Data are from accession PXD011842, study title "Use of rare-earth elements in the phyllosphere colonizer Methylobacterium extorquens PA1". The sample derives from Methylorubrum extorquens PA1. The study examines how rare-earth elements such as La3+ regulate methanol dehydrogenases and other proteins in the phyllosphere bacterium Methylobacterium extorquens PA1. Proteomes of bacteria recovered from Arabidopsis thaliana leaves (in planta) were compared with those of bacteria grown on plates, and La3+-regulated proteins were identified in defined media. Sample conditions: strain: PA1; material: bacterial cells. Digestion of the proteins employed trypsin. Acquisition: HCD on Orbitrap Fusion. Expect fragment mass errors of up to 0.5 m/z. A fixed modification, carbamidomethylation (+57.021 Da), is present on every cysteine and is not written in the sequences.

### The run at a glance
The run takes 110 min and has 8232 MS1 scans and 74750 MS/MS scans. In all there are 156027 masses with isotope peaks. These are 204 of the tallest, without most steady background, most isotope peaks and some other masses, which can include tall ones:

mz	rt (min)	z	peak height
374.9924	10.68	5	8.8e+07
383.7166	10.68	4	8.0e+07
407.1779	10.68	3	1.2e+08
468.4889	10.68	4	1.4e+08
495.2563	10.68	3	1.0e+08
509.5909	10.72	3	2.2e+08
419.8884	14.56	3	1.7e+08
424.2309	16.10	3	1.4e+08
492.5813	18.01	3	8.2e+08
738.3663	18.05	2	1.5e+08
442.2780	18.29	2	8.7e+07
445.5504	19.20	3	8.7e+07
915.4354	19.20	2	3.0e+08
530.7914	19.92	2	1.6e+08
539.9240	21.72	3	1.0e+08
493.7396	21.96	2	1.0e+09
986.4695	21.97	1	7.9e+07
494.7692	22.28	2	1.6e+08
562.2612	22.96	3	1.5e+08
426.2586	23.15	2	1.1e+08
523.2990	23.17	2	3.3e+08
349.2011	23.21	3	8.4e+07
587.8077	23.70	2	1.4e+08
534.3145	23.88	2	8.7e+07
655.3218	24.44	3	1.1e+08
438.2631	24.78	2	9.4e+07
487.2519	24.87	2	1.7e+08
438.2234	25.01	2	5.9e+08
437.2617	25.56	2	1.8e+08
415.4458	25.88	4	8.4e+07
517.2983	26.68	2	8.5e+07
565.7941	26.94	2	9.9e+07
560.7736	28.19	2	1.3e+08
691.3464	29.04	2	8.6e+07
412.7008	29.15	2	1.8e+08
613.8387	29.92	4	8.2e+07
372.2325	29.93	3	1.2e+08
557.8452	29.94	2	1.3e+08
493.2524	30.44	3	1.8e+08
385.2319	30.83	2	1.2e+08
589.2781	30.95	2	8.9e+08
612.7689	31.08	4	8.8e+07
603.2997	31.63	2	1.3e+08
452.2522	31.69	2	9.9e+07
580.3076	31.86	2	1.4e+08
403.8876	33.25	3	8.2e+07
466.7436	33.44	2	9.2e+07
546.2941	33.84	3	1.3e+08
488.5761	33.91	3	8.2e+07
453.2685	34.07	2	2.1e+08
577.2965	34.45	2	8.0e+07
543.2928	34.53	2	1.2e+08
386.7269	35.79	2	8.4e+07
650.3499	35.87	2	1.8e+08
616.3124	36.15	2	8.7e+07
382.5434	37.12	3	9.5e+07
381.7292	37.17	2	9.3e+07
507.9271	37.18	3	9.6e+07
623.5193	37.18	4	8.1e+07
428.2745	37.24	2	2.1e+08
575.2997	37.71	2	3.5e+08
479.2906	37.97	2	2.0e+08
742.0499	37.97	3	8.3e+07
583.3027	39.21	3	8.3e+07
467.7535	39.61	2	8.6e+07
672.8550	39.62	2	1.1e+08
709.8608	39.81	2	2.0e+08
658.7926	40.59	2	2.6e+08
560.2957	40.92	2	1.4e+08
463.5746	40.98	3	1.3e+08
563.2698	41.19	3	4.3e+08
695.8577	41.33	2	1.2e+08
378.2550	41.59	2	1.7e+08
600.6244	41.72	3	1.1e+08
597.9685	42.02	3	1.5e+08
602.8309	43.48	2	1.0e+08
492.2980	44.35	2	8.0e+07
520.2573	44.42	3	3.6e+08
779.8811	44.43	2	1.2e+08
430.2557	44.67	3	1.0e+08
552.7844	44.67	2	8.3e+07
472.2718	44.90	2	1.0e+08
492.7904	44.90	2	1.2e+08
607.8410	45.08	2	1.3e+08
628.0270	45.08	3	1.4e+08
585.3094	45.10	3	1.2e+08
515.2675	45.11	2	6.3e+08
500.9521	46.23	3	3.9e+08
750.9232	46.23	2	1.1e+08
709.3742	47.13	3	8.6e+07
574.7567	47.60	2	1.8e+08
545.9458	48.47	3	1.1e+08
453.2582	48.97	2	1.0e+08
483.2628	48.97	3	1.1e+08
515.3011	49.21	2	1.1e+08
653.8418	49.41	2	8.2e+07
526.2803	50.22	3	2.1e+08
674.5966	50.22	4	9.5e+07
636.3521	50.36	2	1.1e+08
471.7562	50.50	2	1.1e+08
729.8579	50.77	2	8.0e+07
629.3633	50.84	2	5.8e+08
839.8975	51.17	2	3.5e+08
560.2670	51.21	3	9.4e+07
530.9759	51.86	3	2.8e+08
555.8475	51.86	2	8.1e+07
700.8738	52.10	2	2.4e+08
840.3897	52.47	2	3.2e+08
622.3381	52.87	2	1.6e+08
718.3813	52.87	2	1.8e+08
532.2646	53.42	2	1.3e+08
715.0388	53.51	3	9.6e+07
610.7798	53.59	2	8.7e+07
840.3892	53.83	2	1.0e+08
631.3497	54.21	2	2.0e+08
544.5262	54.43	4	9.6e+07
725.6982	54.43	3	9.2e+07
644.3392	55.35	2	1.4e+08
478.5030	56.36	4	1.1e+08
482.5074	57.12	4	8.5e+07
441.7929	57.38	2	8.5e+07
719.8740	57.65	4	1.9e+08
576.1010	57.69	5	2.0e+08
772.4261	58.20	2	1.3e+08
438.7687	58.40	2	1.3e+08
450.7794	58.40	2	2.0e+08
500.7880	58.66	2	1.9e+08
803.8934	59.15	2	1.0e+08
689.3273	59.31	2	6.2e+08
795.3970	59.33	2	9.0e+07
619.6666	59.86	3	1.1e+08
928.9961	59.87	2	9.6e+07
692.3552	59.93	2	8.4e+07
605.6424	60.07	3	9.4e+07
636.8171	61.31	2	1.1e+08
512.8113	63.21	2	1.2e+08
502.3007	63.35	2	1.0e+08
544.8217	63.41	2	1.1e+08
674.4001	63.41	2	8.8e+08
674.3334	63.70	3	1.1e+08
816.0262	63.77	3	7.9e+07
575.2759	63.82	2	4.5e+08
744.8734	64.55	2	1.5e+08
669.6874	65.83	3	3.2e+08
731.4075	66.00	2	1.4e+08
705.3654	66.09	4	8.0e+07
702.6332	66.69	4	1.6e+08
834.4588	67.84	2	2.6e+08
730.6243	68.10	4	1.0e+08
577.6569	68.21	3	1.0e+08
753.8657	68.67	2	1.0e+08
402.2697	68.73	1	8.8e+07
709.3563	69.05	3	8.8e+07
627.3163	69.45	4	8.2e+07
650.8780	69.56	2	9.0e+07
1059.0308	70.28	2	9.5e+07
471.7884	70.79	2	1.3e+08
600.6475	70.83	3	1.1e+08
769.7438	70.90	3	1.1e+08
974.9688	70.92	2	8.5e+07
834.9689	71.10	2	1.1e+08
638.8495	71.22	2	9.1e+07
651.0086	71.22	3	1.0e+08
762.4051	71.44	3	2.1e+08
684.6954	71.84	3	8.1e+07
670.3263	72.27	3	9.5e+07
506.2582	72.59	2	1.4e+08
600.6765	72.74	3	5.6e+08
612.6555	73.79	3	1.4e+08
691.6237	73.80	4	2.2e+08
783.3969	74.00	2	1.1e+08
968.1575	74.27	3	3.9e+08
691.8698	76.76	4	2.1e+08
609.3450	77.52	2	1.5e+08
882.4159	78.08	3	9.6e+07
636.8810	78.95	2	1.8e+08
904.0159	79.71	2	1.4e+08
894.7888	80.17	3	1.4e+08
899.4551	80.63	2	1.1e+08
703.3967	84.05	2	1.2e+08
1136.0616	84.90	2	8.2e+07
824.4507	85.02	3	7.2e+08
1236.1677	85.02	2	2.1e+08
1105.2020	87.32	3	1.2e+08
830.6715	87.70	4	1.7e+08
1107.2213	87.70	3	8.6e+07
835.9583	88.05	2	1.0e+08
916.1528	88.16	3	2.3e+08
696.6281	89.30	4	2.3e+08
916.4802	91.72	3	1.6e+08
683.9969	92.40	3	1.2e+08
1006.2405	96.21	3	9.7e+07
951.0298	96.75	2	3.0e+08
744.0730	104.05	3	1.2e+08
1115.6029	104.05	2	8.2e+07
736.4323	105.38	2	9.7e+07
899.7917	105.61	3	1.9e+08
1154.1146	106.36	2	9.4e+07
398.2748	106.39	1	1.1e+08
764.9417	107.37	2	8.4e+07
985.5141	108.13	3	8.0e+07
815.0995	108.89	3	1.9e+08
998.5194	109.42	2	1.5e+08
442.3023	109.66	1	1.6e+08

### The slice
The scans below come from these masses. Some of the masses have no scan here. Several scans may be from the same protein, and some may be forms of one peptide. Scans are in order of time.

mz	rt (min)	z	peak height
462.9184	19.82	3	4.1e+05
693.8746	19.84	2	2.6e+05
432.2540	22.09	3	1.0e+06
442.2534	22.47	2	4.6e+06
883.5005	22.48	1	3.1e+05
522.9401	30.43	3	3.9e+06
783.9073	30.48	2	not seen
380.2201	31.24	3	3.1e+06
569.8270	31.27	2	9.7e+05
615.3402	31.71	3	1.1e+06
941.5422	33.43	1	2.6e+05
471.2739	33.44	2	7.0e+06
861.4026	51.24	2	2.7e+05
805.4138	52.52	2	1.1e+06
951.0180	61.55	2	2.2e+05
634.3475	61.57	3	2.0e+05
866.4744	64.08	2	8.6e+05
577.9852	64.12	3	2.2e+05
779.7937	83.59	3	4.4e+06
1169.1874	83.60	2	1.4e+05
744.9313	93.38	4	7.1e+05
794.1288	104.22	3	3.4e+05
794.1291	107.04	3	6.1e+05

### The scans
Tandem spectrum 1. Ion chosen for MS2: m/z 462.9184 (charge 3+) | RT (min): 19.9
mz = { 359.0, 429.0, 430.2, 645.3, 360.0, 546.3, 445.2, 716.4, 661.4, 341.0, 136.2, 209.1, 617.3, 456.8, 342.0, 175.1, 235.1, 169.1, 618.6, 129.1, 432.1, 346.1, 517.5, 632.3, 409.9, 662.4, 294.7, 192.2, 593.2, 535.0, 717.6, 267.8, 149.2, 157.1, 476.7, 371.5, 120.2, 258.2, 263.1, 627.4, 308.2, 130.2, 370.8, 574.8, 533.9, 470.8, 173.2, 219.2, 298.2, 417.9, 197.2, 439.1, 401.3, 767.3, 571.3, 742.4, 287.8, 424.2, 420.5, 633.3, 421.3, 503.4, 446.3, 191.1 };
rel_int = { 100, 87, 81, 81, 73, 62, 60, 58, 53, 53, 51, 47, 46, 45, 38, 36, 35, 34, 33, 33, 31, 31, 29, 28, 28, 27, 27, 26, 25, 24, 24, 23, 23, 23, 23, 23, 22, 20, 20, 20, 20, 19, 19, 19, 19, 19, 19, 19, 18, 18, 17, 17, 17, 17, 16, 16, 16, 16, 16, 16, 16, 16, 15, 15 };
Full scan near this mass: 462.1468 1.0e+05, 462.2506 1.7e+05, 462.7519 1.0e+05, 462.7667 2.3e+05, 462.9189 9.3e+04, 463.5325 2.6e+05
Marked peaks: y1-H2O = 129.1 | b5++ = 294.7 | y3 = 346.1 | b8++ = 421.3 | y4 = 445.2 | y4 iso1 = 446.3 | y5 = 546.3 | y6 or b6 = 645.3 | y7 or b7 = 742.4
Best candidate: KVECAGPVTVAQK
P(correct): 0.99
From: Organic solvent tolerance protein OstA (KEC54_14165, A0AAX3WAX1, Methylorubrum extorquens)

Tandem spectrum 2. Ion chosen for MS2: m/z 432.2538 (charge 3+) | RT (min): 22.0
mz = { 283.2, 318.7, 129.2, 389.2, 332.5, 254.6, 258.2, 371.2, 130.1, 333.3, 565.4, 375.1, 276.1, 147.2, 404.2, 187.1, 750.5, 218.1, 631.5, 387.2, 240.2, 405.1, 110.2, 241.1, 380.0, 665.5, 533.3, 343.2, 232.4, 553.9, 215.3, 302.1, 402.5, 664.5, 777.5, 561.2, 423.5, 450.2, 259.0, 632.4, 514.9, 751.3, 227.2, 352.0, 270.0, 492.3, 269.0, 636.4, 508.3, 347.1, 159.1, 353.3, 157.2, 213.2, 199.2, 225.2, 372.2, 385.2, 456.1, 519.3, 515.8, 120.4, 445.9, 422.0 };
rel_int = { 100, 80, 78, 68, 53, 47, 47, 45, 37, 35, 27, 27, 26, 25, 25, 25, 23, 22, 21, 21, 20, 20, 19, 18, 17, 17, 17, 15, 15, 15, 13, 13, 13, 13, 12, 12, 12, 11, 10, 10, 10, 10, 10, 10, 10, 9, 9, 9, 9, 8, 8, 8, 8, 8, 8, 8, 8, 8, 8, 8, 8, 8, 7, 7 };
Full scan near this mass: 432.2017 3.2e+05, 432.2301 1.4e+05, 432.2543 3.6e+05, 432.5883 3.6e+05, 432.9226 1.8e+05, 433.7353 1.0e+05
Marked peaks: imm. H = 110.2 | a1 or y1-H2O = 129.2 | y1 = 147.2 | b4++ = 254.6 | b2 = 258.2 | y2 = 276.1 | b5++ = 283.2 | b6++ = 332.5 | a3 = 343.2 | b3 = 371.2 | b3 iso1 = 372.2 | y7-H2O++ = 385.2 | y3-H2O = 387.2 | b7++ = 389.2 | b8++ = 445.9 | b4 = 508.3 | y9++ = 519.3 | b5 = 565.4 | y5 = 631.5 | y5 iso1 = 632.4 | b7 = 777.5
Best candidate: RTLHGVLIEEK
P(correct): 0.99
From: Urease accessory protein UreG 2 (ureG2, A9W297, Methylorubrum extorquens)

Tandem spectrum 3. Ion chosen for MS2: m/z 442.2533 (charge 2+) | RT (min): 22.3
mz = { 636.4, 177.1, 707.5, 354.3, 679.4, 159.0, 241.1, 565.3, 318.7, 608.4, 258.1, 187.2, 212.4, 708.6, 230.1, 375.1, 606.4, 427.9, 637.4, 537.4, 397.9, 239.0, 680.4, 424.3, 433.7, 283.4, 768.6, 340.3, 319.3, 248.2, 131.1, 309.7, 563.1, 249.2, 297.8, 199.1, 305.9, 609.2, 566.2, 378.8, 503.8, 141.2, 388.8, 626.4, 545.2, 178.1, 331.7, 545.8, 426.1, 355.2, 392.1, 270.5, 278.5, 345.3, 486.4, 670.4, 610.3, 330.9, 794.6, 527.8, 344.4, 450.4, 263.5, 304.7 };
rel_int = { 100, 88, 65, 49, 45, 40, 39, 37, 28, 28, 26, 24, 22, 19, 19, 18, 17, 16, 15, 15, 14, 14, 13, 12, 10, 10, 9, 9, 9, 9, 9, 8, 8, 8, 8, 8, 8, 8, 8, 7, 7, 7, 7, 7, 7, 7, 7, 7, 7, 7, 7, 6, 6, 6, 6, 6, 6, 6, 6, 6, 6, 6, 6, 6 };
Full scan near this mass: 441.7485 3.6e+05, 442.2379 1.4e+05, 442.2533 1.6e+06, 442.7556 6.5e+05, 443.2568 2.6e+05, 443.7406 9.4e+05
Marked peaks: y2-H2O = 159.0 | y2 = 177.1 | a2 or y3-H2O = 230.1 | b2-NH3 = 241.1 | y3 = 248.2 | b2 = 258.1 | b5++ = 283.4 | b6++ = 318.7 | b7++ = 354.3 | b3 = 355.2 | b8++ = 397.9 | a4 = 424.3 | b5 = 565.3 | b5 iso1 = 566.2 | a6 or y7-H2O = 608.4 | y7 = 626.4 | b6 = 636.4 | b6 iso1 = 637.4 | b7 = 707.5 | b7 iso1 = 708.6 | b8 = 794.6
Best candidate: TRPPLAASA
P(correct): 0.99
From: Urease accessory protein UreG 2 (ureG2, A9W297, Methylorubrum extorquens)

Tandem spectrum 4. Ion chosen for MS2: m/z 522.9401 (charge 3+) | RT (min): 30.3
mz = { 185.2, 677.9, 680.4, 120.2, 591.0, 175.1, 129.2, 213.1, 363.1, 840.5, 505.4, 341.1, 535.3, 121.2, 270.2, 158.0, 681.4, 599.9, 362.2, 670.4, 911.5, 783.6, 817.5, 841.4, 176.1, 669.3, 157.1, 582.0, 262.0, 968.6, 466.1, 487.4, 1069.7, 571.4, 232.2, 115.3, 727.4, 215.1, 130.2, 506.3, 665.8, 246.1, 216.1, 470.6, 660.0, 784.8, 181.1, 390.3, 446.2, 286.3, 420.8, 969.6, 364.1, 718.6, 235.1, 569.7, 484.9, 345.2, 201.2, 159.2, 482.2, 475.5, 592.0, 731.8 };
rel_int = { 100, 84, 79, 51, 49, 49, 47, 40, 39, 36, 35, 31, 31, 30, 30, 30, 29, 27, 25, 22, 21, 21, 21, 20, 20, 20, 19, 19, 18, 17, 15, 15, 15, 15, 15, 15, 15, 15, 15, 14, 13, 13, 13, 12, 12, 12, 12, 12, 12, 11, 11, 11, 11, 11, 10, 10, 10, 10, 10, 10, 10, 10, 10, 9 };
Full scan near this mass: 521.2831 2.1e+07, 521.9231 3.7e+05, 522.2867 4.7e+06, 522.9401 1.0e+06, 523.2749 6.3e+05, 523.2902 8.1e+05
Marked peaks: y1-H2O = 157.1 | y1 = 175.1 | a2 = 185.2 | b2 = 213.1 | b3 = 270.2 | y3 = 345.2 | y7++ = 420.8 | y4 = 446.2 | y9++ = 484.9 | y10++ = 535.3 | y11++ = 599.9 | y13++ = 677.9 | y6 = 680.4 | y6 iso1 = 681.4 | b8 or y14++ = 727.4 | y7 = 840.5 | y7 iso1 = 841.4 | y8 = 911.5 | y9 = 968.6 | y9 iso1 = 969.6
Best candidate: IVGVETGACPHTAVR
P(correct): 0.99
From: Urease accessory protein UreG 2 (ureG2, A9W297, Methylorubrum extorquens)

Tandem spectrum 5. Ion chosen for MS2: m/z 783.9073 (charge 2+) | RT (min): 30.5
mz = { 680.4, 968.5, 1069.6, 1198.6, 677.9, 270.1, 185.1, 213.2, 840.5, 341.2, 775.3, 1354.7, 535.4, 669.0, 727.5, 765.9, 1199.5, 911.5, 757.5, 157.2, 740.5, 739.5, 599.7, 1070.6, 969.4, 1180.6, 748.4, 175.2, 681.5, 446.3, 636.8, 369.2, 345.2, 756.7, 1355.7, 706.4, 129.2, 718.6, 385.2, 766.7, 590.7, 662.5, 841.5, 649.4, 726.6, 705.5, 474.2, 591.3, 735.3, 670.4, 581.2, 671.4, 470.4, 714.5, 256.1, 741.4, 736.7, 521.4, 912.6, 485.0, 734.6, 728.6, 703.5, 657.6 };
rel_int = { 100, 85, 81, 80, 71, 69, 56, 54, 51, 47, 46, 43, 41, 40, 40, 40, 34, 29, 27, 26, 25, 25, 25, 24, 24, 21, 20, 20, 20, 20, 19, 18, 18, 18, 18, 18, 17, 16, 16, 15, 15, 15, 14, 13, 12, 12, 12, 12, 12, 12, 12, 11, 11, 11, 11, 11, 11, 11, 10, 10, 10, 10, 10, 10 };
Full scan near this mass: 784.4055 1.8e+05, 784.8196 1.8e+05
The same neutral mass as scan 4, in a different charge state and at about the same time. Shared peaks include scan 4's y4, y6, y7, y8, y9, y9++, y10++ and y13++.
Marked peaks: y1-H2O = 157.2 | y1 = 175.2 | a2 = 185.1 | b2 = 213.2 | b3 = 270.1 | y3 = 345.2 | b4 = 369.2 | y4 = 446.3 | a5 = 470.4 | y9++ = 485.0 | y10++ = 535.4 | y12++ = 649.4 | y6-H2O = 662.5 | y13++ = 677.9 | y6 = 680.4 | y6 iso1 = 681.5 | y14-H2O++ = 718.6 | b8 = 727.5 | b8 iso1 = 728.6 | precursor-H2O++ = 775.3 | y7 = 840.5 | y7 iso1 = 841.5 | y8 = 911.5 | y8 iso1 = 912.6 | y9 = 968.5 | y9 iso1 = 969.4 | y10 = 1069.6 | y10 iso1 = 1070.6 | y11-H2O = 1180.6 | y11 = 1198.6 | y11 iso1 = 1199.5 | y13 = 1354.7 | y13 iso1 = 1355.7
Best candidate: IVGVETGACPHTAVR
P(correct): 0.99
From: Urease accessory protein UreG 2 (ureG2, A9W297, Methylorubrum extorquens)

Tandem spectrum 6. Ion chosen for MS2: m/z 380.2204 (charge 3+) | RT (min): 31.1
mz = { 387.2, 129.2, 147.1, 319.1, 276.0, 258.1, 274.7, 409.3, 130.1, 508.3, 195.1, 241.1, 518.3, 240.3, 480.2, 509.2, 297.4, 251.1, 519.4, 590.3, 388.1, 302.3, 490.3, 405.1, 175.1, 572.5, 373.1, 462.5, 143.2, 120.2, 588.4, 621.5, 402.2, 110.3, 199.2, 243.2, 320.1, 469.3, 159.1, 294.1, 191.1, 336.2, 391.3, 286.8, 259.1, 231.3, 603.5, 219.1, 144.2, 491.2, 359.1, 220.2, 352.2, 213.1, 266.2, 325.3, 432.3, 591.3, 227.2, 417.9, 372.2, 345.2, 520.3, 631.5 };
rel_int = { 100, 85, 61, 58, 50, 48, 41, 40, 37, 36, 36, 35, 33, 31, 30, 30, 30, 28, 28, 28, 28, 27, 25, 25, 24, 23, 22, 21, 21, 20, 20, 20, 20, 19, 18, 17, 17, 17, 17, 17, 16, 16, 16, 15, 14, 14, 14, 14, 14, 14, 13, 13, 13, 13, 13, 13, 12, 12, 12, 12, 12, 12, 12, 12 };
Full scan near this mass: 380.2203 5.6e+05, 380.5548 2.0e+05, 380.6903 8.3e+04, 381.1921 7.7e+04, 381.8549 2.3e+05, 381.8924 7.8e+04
Against scan 2, this peptide measures about 156.10 Da lighter. Shared peaks include that scan's y1 and y2. Moved by the same mass: that scan's b4 to 352.2 (b3 here), b5 to 409.3 (b4 here), b7 to 621.5 (b6 here).
Marked peaks: y1 = 147.1 | y2 = 276.0 | b3 = 352.2 | y3 = 405.1 | b4 = 409.3 | b8++ = 432.3 | b5 = 508.3 | y4 = 518.3 | b6 = 621.5
Best candidate: TLHGVLIEEK
P(correct): 0.99
From: Urease accessory protein UreG 2 (ureG2, A9W297, Methylorubrum extorquens)

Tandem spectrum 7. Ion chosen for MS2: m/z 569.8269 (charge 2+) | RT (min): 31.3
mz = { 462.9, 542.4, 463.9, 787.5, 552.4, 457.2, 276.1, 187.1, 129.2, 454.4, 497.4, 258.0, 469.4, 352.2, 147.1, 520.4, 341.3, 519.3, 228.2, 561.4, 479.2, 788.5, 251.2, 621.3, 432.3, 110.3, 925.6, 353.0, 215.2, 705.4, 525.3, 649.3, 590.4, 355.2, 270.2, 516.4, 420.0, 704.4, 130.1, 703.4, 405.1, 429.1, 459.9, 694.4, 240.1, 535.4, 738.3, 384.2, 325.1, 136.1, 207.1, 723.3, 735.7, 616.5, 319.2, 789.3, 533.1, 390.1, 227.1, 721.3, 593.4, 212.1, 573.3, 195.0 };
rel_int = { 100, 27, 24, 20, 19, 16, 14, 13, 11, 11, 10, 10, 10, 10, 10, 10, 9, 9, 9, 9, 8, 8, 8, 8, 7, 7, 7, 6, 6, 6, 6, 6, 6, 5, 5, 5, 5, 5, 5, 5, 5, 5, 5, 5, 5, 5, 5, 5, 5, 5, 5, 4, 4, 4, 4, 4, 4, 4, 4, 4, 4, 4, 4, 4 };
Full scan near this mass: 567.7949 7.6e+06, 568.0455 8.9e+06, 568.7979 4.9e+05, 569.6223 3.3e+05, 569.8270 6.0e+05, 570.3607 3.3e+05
The same neutral mass as scan 6, at another charge and at about the same time. The peaks in common include scan 6's b3, b6, y1, y2 and y3.
Marked peaks: y1-H2O = 129.2 | y1 = 147.1 | a2 = 187.1 | b2 = 215.2 | y2 = 276.1 | b3 = 352.2 | y3 = 405.1 | y8++ = 462.9 | y9++ = 519.3 | a6 = 593.4 | b6 = 621.3 | y7 = 787.5 | y7 iso1 = 788.5
Best candidate: TLHGVLIEEK
P(correct): 0.99
From: Urease accessory protein UreG 2 (ureG2, A9W297, Methylorubrum extorquens)

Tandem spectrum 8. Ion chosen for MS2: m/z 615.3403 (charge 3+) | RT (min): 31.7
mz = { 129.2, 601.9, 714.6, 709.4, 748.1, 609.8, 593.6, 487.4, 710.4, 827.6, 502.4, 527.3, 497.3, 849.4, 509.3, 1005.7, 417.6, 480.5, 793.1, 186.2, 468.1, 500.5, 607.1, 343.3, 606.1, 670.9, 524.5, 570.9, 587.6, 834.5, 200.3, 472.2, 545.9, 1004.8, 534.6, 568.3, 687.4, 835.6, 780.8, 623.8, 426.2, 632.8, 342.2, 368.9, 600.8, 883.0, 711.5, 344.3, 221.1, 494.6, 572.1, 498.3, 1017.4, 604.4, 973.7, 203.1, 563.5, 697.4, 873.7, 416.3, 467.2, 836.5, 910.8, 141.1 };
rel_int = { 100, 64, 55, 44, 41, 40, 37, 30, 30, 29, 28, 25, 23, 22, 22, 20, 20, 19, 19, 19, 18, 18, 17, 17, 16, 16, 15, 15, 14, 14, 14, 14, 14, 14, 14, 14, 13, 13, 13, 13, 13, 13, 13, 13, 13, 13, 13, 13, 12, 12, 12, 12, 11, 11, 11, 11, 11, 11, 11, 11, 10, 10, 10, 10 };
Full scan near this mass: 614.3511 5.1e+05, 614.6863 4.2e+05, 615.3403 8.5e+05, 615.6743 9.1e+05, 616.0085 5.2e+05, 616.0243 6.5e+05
Marked peaks: y1-H2O = 129.2 | y8++ = 472.2 | b10-H2O++ = 500.5 | y4 = 502.4 | b10++ or b6-H2O = 509.3 | b6 = 527.3 | b7 = 687.4 | y6 = 714.6 | y7 = 827.6 | b10 = 1017.4
Best candidate: KNGAGVCQSDILVINKK
P(correct): 0.99
From: Urease accessory protein UreG 2 (ureG2, A9W297, Methylorubrum extorquens)

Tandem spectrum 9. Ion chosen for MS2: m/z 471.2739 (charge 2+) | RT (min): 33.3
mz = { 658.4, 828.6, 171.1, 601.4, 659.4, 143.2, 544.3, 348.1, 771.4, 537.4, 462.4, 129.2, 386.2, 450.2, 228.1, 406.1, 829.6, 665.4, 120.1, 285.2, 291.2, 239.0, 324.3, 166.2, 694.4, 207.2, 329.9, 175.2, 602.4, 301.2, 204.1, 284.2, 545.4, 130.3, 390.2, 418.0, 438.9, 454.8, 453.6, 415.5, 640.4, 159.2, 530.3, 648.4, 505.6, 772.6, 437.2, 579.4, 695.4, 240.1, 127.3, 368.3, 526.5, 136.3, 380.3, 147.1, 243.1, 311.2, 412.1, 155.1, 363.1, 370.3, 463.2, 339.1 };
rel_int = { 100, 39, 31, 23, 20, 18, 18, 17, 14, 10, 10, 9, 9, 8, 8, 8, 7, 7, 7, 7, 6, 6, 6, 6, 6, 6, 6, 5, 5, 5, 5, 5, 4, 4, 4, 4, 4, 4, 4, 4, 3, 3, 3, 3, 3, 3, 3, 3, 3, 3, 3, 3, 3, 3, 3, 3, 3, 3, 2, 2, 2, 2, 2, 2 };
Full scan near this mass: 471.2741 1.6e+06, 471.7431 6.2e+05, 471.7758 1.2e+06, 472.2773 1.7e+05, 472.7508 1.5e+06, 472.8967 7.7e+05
Marked peaks: y1-H2O = 129.2 | a2 = 143.2 | y1 = 147.1 | b2 = 171.1 | y2 = 204.1 | b3 = 284.2 | y3 = 291.2 | y4 = 348.1 | b5-H2O = 380.3 | y9++ = 386.2 | precursor-H2O++ = 462.4 | y6 = 544.3 | y6 iso1 = 545.4 | y7 = 601.4 | y7 iso1 = 602.4 | y8-H2O = 640.4 | y8 = 658.4 | y8 iso1 = 659.4 | y9 = 771.4 | y10 = 828.6 | y10 iso1 = 829.6
Best candidate: IGIGGPVGSGK
P(correct): 0.99
From: Urease accessory protein UreG 2 (ureG2, A9W297, Methylorubrum extorquens)

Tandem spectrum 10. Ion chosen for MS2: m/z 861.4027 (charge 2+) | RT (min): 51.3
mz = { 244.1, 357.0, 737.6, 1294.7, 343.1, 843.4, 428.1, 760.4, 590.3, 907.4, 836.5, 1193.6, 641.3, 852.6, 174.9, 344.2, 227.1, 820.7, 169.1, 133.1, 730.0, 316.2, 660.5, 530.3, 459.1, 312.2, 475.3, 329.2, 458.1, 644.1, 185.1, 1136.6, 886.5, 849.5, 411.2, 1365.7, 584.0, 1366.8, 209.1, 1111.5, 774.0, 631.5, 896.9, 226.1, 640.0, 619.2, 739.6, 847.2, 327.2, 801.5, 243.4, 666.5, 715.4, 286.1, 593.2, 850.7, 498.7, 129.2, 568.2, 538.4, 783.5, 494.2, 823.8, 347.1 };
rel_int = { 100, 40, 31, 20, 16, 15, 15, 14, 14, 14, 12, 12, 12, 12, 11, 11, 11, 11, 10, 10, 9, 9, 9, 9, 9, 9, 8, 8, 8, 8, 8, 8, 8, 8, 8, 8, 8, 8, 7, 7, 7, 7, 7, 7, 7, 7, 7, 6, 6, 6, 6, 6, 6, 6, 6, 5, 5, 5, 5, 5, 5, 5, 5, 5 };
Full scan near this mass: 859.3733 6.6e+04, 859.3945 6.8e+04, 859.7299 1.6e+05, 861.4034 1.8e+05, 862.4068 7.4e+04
Marked peaks: y1-H2O = 129.2 | b2-H2O = 226.1 | b2-NH3 = 227.1 | b2 = 244.1 | a3 or y3-H2O = 329.2 | y3 = 347.1 | b3 = 357.0 | b4-NH3 = 411.2 | b4 = 428.1 | y4-NH3 = 458.1 | y4 = 475.3 | b6-H2O = 568.2 | y5 = 590.3 | y6 = 737.6 | y7 = 836.5 | precursor-H2O++ = 852.6 | b9 = 886.5 | y8 = 907.4 | y10 = 1136.6 | y11 = 1193.6 | y12 = 1294.7 | y13 = 1365.7 | y13 iso1 = 1366.8
Best candidate: DQIATGDNAVFDQEAK
P(correct): 0.99
From: Organic solvent tolerance protein OstA (KEC54_14165, A0AAX3WAX1, Methylorubrum extorquens)

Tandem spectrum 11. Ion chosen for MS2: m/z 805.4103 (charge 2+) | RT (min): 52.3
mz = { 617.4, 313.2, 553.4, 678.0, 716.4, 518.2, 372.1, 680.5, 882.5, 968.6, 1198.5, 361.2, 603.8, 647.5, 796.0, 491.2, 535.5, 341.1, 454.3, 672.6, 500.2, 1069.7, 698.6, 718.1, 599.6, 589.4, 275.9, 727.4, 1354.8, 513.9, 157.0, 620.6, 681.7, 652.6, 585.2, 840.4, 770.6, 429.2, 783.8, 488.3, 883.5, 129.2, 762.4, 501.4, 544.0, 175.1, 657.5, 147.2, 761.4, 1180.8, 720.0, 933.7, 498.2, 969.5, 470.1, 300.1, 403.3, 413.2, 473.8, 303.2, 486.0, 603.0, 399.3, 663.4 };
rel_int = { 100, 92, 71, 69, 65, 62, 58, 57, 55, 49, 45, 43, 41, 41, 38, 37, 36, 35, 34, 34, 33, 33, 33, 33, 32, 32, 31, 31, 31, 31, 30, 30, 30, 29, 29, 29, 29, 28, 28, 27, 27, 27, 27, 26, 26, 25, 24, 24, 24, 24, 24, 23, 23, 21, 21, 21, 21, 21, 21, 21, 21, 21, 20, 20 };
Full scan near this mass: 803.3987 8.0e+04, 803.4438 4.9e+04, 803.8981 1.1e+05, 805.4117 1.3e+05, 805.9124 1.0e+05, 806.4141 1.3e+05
Against scan 5, this peptide measures about 43.01 Da heavier. Shared peaks include that scan's y6, y7, y9, y10, y10++, y11, y13 and y13++. Moved by the same mass: scan 5's b3 to 313.2, b8 to 770.6.
Marked peaks: a1 = 129.2 | b3 = 313.2 | y10++ = 535.5 | y6-NH3 = 663.4 | y13++ = 678.0 | y6 = 680.5 | y6 iso1 = 681.7 | y14++ = 727.4 | b8 = 770.6 | precursor-H2O++ = 796.0 | y7 = 840.4 | y9 = 968.6 | y9 iso1 = 969.5 | y10 = 1069.7 | y11 = 1198.5 | y13 = 1354.8
Best candidate: (+43.01)-IVGVETGACPHTAVR
P(correct): 0.85
From: Urease accessory protein UreG 2 (ureG2, A9W297, Methylorubrum extorquens)

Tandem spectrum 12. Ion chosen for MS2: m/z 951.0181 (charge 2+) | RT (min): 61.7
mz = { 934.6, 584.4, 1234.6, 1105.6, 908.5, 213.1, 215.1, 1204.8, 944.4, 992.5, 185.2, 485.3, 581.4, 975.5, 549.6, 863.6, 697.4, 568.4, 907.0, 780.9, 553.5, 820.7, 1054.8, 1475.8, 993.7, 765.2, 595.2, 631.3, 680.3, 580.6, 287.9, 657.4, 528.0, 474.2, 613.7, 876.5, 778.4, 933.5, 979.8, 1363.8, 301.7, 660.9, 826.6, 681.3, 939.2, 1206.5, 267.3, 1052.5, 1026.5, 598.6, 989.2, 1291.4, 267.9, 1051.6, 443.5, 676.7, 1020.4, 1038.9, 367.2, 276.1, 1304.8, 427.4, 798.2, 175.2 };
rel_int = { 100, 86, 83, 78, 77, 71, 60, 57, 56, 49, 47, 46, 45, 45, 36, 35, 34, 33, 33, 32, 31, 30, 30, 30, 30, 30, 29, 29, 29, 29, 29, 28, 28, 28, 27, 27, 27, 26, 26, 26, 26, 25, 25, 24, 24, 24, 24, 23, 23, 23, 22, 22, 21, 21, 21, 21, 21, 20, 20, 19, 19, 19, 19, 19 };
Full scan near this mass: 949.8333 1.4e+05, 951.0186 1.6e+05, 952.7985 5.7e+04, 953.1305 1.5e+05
Marked peaks: y1 = 175.2 | a2 = 185.2 | b2 = 213.1 | y2 = 276.1 | b4 = 427.4 | y9++ = 553.5 | b6-NH3 = 581.4 | b7-NH3 = 680.3 | b7 = 697.4 | b8-H2O = 778.4 | y8 = 992.5 | y9 = 1105.6 | y10 = 1204.8
Best candidate: IVLTGNVVLSQCQNVTR
P(correct): 0.99
From: Organic solvent tolerance protein OstA (KEC54_14165, A0AAX3WAX1, Methylorubrum extorquens)

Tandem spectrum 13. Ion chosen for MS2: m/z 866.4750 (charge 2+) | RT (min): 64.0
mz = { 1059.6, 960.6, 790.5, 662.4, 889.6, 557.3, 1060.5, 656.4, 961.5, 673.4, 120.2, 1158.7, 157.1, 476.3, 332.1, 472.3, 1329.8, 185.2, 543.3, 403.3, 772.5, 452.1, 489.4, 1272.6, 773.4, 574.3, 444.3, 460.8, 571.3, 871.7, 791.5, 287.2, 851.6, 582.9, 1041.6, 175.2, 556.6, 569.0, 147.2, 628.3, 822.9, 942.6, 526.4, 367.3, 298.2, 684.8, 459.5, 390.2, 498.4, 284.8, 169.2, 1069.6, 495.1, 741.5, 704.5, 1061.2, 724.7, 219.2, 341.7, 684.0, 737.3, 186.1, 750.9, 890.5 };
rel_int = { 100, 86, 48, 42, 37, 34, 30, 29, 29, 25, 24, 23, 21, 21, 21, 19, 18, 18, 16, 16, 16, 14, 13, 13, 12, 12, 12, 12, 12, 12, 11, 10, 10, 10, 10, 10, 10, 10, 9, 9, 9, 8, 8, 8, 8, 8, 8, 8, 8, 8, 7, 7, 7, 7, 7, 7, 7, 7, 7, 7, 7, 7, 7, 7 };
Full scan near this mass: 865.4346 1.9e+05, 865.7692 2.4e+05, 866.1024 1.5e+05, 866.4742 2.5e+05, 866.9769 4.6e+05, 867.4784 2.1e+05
Marked peaks: imm. F = 120.2 | a2 or y1-H2O = 157.1 | y1 = 175.2 | b2 = 185.2 | b3 = 332.1 | b4 = 403.3 | y4 = 476.3 | b6-NH3 = 557.3 | b6 = 574.3 | b7-NH3 = 656.4 | y6 = 662.4 | b7 = 673.4 | b8 = 772.5 | y7 = 790.5 | y7 iso1 = 791.5 | y8 = 889.6 | y8 iso1 = 890.5 | b10 = 942.6 | y9 = 960.6 | y9 iso1 = 961.5 | y10-H2O = 1041.6 | y10 = 1059.6 | y10 iso1 = 1060.5 | y11 = 1158.7 | y12 = 1272.6 | y13 = 1329.8
Best candidate: AIFAGNVVAVQGESTIR
P(correct): 0.99
From: Organic solvent tolerance protein OstA (KEC54_14165, A0AAX3WAX1, Methylorubrum extorquens)

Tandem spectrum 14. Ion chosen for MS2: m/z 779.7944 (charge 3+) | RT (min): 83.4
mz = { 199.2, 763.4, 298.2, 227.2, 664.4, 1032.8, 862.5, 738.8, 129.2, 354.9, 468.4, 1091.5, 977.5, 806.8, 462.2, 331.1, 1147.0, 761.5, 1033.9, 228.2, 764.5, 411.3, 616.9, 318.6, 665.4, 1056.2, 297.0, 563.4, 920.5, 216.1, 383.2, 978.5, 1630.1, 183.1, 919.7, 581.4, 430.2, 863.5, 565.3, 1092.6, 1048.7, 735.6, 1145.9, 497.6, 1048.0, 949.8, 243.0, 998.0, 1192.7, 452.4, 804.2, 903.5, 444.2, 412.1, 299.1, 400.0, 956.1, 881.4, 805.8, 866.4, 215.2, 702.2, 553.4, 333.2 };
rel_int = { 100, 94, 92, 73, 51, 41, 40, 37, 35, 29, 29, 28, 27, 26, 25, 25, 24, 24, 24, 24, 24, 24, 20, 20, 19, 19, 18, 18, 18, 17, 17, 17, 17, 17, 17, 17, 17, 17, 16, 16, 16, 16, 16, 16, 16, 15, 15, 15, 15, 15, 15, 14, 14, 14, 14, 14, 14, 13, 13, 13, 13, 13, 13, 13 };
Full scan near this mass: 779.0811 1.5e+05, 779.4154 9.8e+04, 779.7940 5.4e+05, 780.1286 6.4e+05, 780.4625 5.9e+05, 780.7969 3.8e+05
Marked peaks: y1-H2O = 129.2 | a2 = 199.2 | b2 = 227.2 | b3 = 298.2 | y3 = 333.2 | b4 = 411.3 | y4-H2O = 444.2 | y4 = 462.2 | b5 = 468.4 | a6 = 553.4 | y5 = 563.4 | b6 = 581.4 | y6 = 664.4 | y6 iso1 = 665.4 | b14++ = 738.8 | y7 = 763.4 | y7 iso1 = 764.5 | y8 = 862.5 | y8 iso1 = 863.5 | b9 = 919.7 | y9 = 977.5 | y9 iso1 = 978.5 | b10 = 1032.8 | b10 iso1 = 1033.9 | y20++ = 1056.2 | y10 = 1091.5 | y10 iso1 = 1092.6 | b11 = 1145.9 | y11 = 1192.7
Best candidate: LIALGIKPLIITNDVVTTEDAK
P(correct): 0.99
From: Urease accessory protein UreG 2 (ureG2, A9W297, Methylorubrum extorquens)

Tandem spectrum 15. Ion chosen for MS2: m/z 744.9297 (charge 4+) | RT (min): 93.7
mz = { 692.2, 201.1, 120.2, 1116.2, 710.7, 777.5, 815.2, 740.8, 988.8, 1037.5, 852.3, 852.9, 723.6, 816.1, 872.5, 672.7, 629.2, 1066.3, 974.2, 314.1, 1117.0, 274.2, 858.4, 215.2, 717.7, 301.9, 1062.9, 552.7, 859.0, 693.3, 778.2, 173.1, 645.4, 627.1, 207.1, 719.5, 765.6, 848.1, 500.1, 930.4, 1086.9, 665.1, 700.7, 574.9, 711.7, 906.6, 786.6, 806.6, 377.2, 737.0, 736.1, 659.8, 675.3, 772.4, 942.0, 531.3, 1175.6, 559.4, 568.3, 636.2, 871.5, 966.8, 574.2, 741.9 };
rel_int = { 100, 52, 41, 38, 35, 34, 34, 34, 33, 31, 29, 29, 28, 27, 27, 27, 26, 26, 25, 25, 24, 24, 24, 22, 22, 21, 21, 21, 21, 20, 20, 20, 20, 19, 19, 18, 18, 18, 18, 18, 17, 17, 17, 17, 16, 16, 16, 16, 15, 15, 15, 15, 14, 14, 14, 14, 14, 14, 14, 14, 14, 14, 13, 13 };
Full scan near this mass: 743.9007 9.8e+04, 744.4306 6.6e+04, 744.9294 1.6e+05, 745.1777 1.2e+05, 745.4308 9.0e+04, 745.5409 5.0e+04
Marked peaks: imm. F = 120.2 | a2 = 207.1 | y2 = 274.2 | y3-NH3 = 314.1 | y11++ = 574.9 | y17+++ = 627.1 | y13++ or y19+++ = 692.2 | y20+++ = 710.7 | precursor-H2O++++ = 740.8 | y14++ = 765.6 | y22+++ = 777.5 | y15++ = 815.2 | y24+++ = 858.4 | y16++ = 871.5 | y18++ = 988.8 | y19++ = 1037.5 | y21++ = 1116.2
Best candidate: FSGLEIVTGPPHIVFYAGAPLILRPGVR
P(correct): 0.75
From: histidine kinase (KEC54_10120, A0AAX3WP81, Methylorubrum extorquens), if the peptide is right

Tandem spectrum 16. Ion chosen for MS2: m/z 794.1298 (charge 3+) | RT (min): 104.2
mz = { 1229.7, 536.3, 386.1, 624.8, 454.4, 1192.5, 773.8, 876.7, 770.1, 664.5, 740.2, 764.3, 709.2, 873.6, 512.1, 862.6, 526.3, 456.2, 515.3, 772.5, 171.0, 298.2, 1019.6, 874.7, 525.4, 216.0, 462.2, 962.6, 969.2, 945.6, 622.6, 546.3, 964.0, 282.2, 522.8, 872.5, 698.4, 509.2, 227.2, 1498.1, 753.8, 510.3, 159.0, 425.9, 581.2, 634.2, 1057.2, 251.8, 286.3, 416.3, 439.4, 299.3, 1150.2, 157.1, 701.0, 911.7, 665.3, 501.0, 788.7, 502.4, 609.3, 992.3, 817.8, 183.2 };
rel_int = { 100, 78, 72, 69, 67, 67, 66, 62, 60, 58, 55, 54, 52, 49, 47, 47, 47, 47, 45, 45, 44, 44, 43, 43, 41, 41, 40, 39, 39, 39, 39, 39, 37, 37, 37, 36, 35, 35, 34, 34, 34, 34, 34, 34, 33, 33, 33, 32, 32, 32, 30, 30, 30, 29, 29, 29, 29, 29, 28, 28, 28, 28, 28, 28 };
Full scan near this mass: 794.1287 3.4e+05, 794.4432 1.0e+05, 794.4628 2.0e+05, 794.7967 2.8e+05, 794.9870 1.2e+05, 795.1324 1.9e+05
Marked peaks: b1 = 157.1 | b4 = 454.4 | y4 = 462.2 | y6 = 664.5 | y13-H2O++ = 701.0 | y8 = 862.6 | b9 = 962.6 | y18++ = 964.0 | y11 = 1192.5
Best candidate: (+43.01)-LIALGIKPLIITNDVVTTEDAK
P(correct): 0.25
Next best: LIALGIK(+43.01)PLIITNDVVTTEDAK (0.05)
The doubt is over which residue is modified.
From: Urease accessory protein UreG 2 (ureG2, A9W297, Methylorubrum extorquens), if the peptide is right

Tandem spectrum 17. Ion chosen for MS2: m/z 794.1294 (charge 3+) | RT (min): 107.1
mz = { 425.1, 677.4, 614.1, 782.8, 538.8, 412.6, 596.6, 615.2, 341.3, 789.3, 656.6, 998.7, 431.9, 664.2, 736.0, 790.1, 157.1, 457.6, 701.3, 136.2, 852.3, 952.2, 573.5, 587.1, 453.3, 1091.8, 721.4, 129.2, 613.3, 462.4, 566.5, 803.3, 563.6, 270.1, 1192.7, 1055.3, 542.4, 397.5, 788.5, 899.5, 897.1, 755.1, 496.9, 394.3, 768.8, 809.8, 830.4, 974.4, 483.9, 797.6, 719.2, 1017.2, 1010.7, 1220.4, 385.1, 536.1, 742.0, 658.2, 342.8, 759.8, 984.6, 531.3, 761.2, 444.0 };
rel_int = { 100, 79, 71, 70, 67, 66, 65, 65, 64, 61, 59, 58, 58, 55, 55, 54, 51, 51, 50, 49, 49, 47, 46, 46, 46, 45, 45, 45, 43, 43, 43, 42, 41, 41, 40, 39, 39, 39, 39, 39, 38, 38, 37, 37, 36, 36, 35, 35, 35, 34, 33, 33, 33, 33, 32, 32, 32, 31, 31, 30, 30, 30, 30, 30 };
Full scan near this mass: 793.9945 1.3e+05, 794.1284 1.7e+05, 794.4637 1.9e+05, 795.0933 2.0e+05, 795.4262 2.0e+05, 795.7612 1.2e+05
Against scan 14, the neutral mass is about 43.01 Da heavier. Shared peaks include that scan's y4, y6 and y11. Moved by the same mass, divided by the ion's charge: scan 14's b2 to 270.1, b14++ to 759.8.
Marked peaks: a1 or y1-H2O = 129.2 | b1 = 157.1 | b2 = 270.1 | y4-H2O = 444.0 | y4 = 462.4 | y6 = 664.2 | b14++ = 759.8 | precursor-H2O+++ = 788.5 | b15++ = 809.8 | y11 = 1192.7
Best candidate: (+43.01)-LIALGIKPLIITNDVVTTEDAK
P(correct): 0.90
From: Urease accessory protein UreG 2 (ureG2, A9W297, Methylorubrum extorquens)

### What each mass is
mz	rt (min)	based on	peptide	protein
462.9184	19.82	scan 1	KVECAGPVTVAQK	Organic solvent tolerance protein OstA (A0AAX3WAX1)
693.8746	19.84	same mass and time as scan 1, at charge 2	KVECAGPVTVAQK	Organic solvent tolerance protein OstA (A0AAX3WAX1)
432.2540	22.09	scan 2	RTLHGVLIEEK	ureG2
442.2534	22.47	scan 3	TRPPLAASA	ureG2
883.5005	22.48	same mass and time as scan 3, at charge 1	TRPPLAASA	ureG2
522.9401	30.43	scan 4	IVGVETGACPHTAVR	ureG2
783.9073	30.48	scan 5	IVGVETGACPHTAVR	ureG2
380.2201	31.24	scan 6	TLHGVLIEEK	ureG2
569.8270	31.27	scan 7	TLHGVLIEEK	ureG2
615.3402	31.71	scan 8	KNGAGVCQSDILVINKK	ureG2
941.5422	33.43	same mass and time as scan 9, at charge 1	IGIGGPVGSGK	ureG2
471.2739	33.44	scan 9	IGIGGPVGSGK	ureG2
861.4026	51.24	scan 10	DQIATGDNAVFDQEAK	Organic solvent tolerance protein OstA (A0AAX3WAX1)
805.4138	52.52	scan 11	(+43.01)-IVGVETGACPHTAVR	ureG2
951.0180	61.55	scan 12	IVLTGNVVLSQCQNVTR	Organic solvent tolerance protein OstA (A0AAX3WAX1)
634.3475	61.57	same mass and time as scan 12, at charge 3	IVLTGNVVLSQCQNVTR	Organic solvent tolerance protein OstA (A0AAX3WAX1)
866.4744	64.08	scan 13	AIFAGNVVAVQGESTIR	Organic solvent tolerance protein OstA (A0AAX3WAX1)
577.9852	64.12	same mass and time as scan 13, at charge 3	AIFAGNVVAVQGESTIR	Organic solvent tolerance protein OstA (A0AAX3WAX1)
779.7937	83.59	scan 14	LIALGIKPLIITNDVVTTEDAK	ureG2
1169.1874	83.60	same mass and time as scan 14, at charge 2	LIALGIKPLIITNDVVTTEDAK	ureG2
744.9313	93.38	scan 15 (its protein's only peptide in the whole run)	FSGLEIVTGPPHIVFYAGAPLILRPGVR (uncertain)	histidine kinase (A0AAX3WP81), if the peptide is right (rests on one peptide)
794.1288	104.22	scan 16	(+43.01)-LIALGIKPLIITNDVVTTEDAK (only a guess)	ureG2, if the peptide is right
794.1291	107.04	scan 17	(+43.01)-LIALGIKPLIITNDVVTTEDAK	ureG2

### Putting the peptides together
- Scans 1, 10, 12 and 13: 4 peptides of Organic solvent tolerance protein OstA (KEC54_14165, A0AAX3WAX1, Methylorubrum extorquens). These scans cover residues 63-79, 127-155 and 157-173 of its 246 residues.
- Scans 2, 3, 4, 5, 6, 7, 8, 9, 11, 14 and 17: 7 peptides of Urease accessory protein UreG 2 (ureG2, A9W297, Methylorubrum extorquens). These scans cover residues 7-17, 28-49, 53-78, 137-153 and 207-215 of its 215 residues. Scan 16 may belong here too.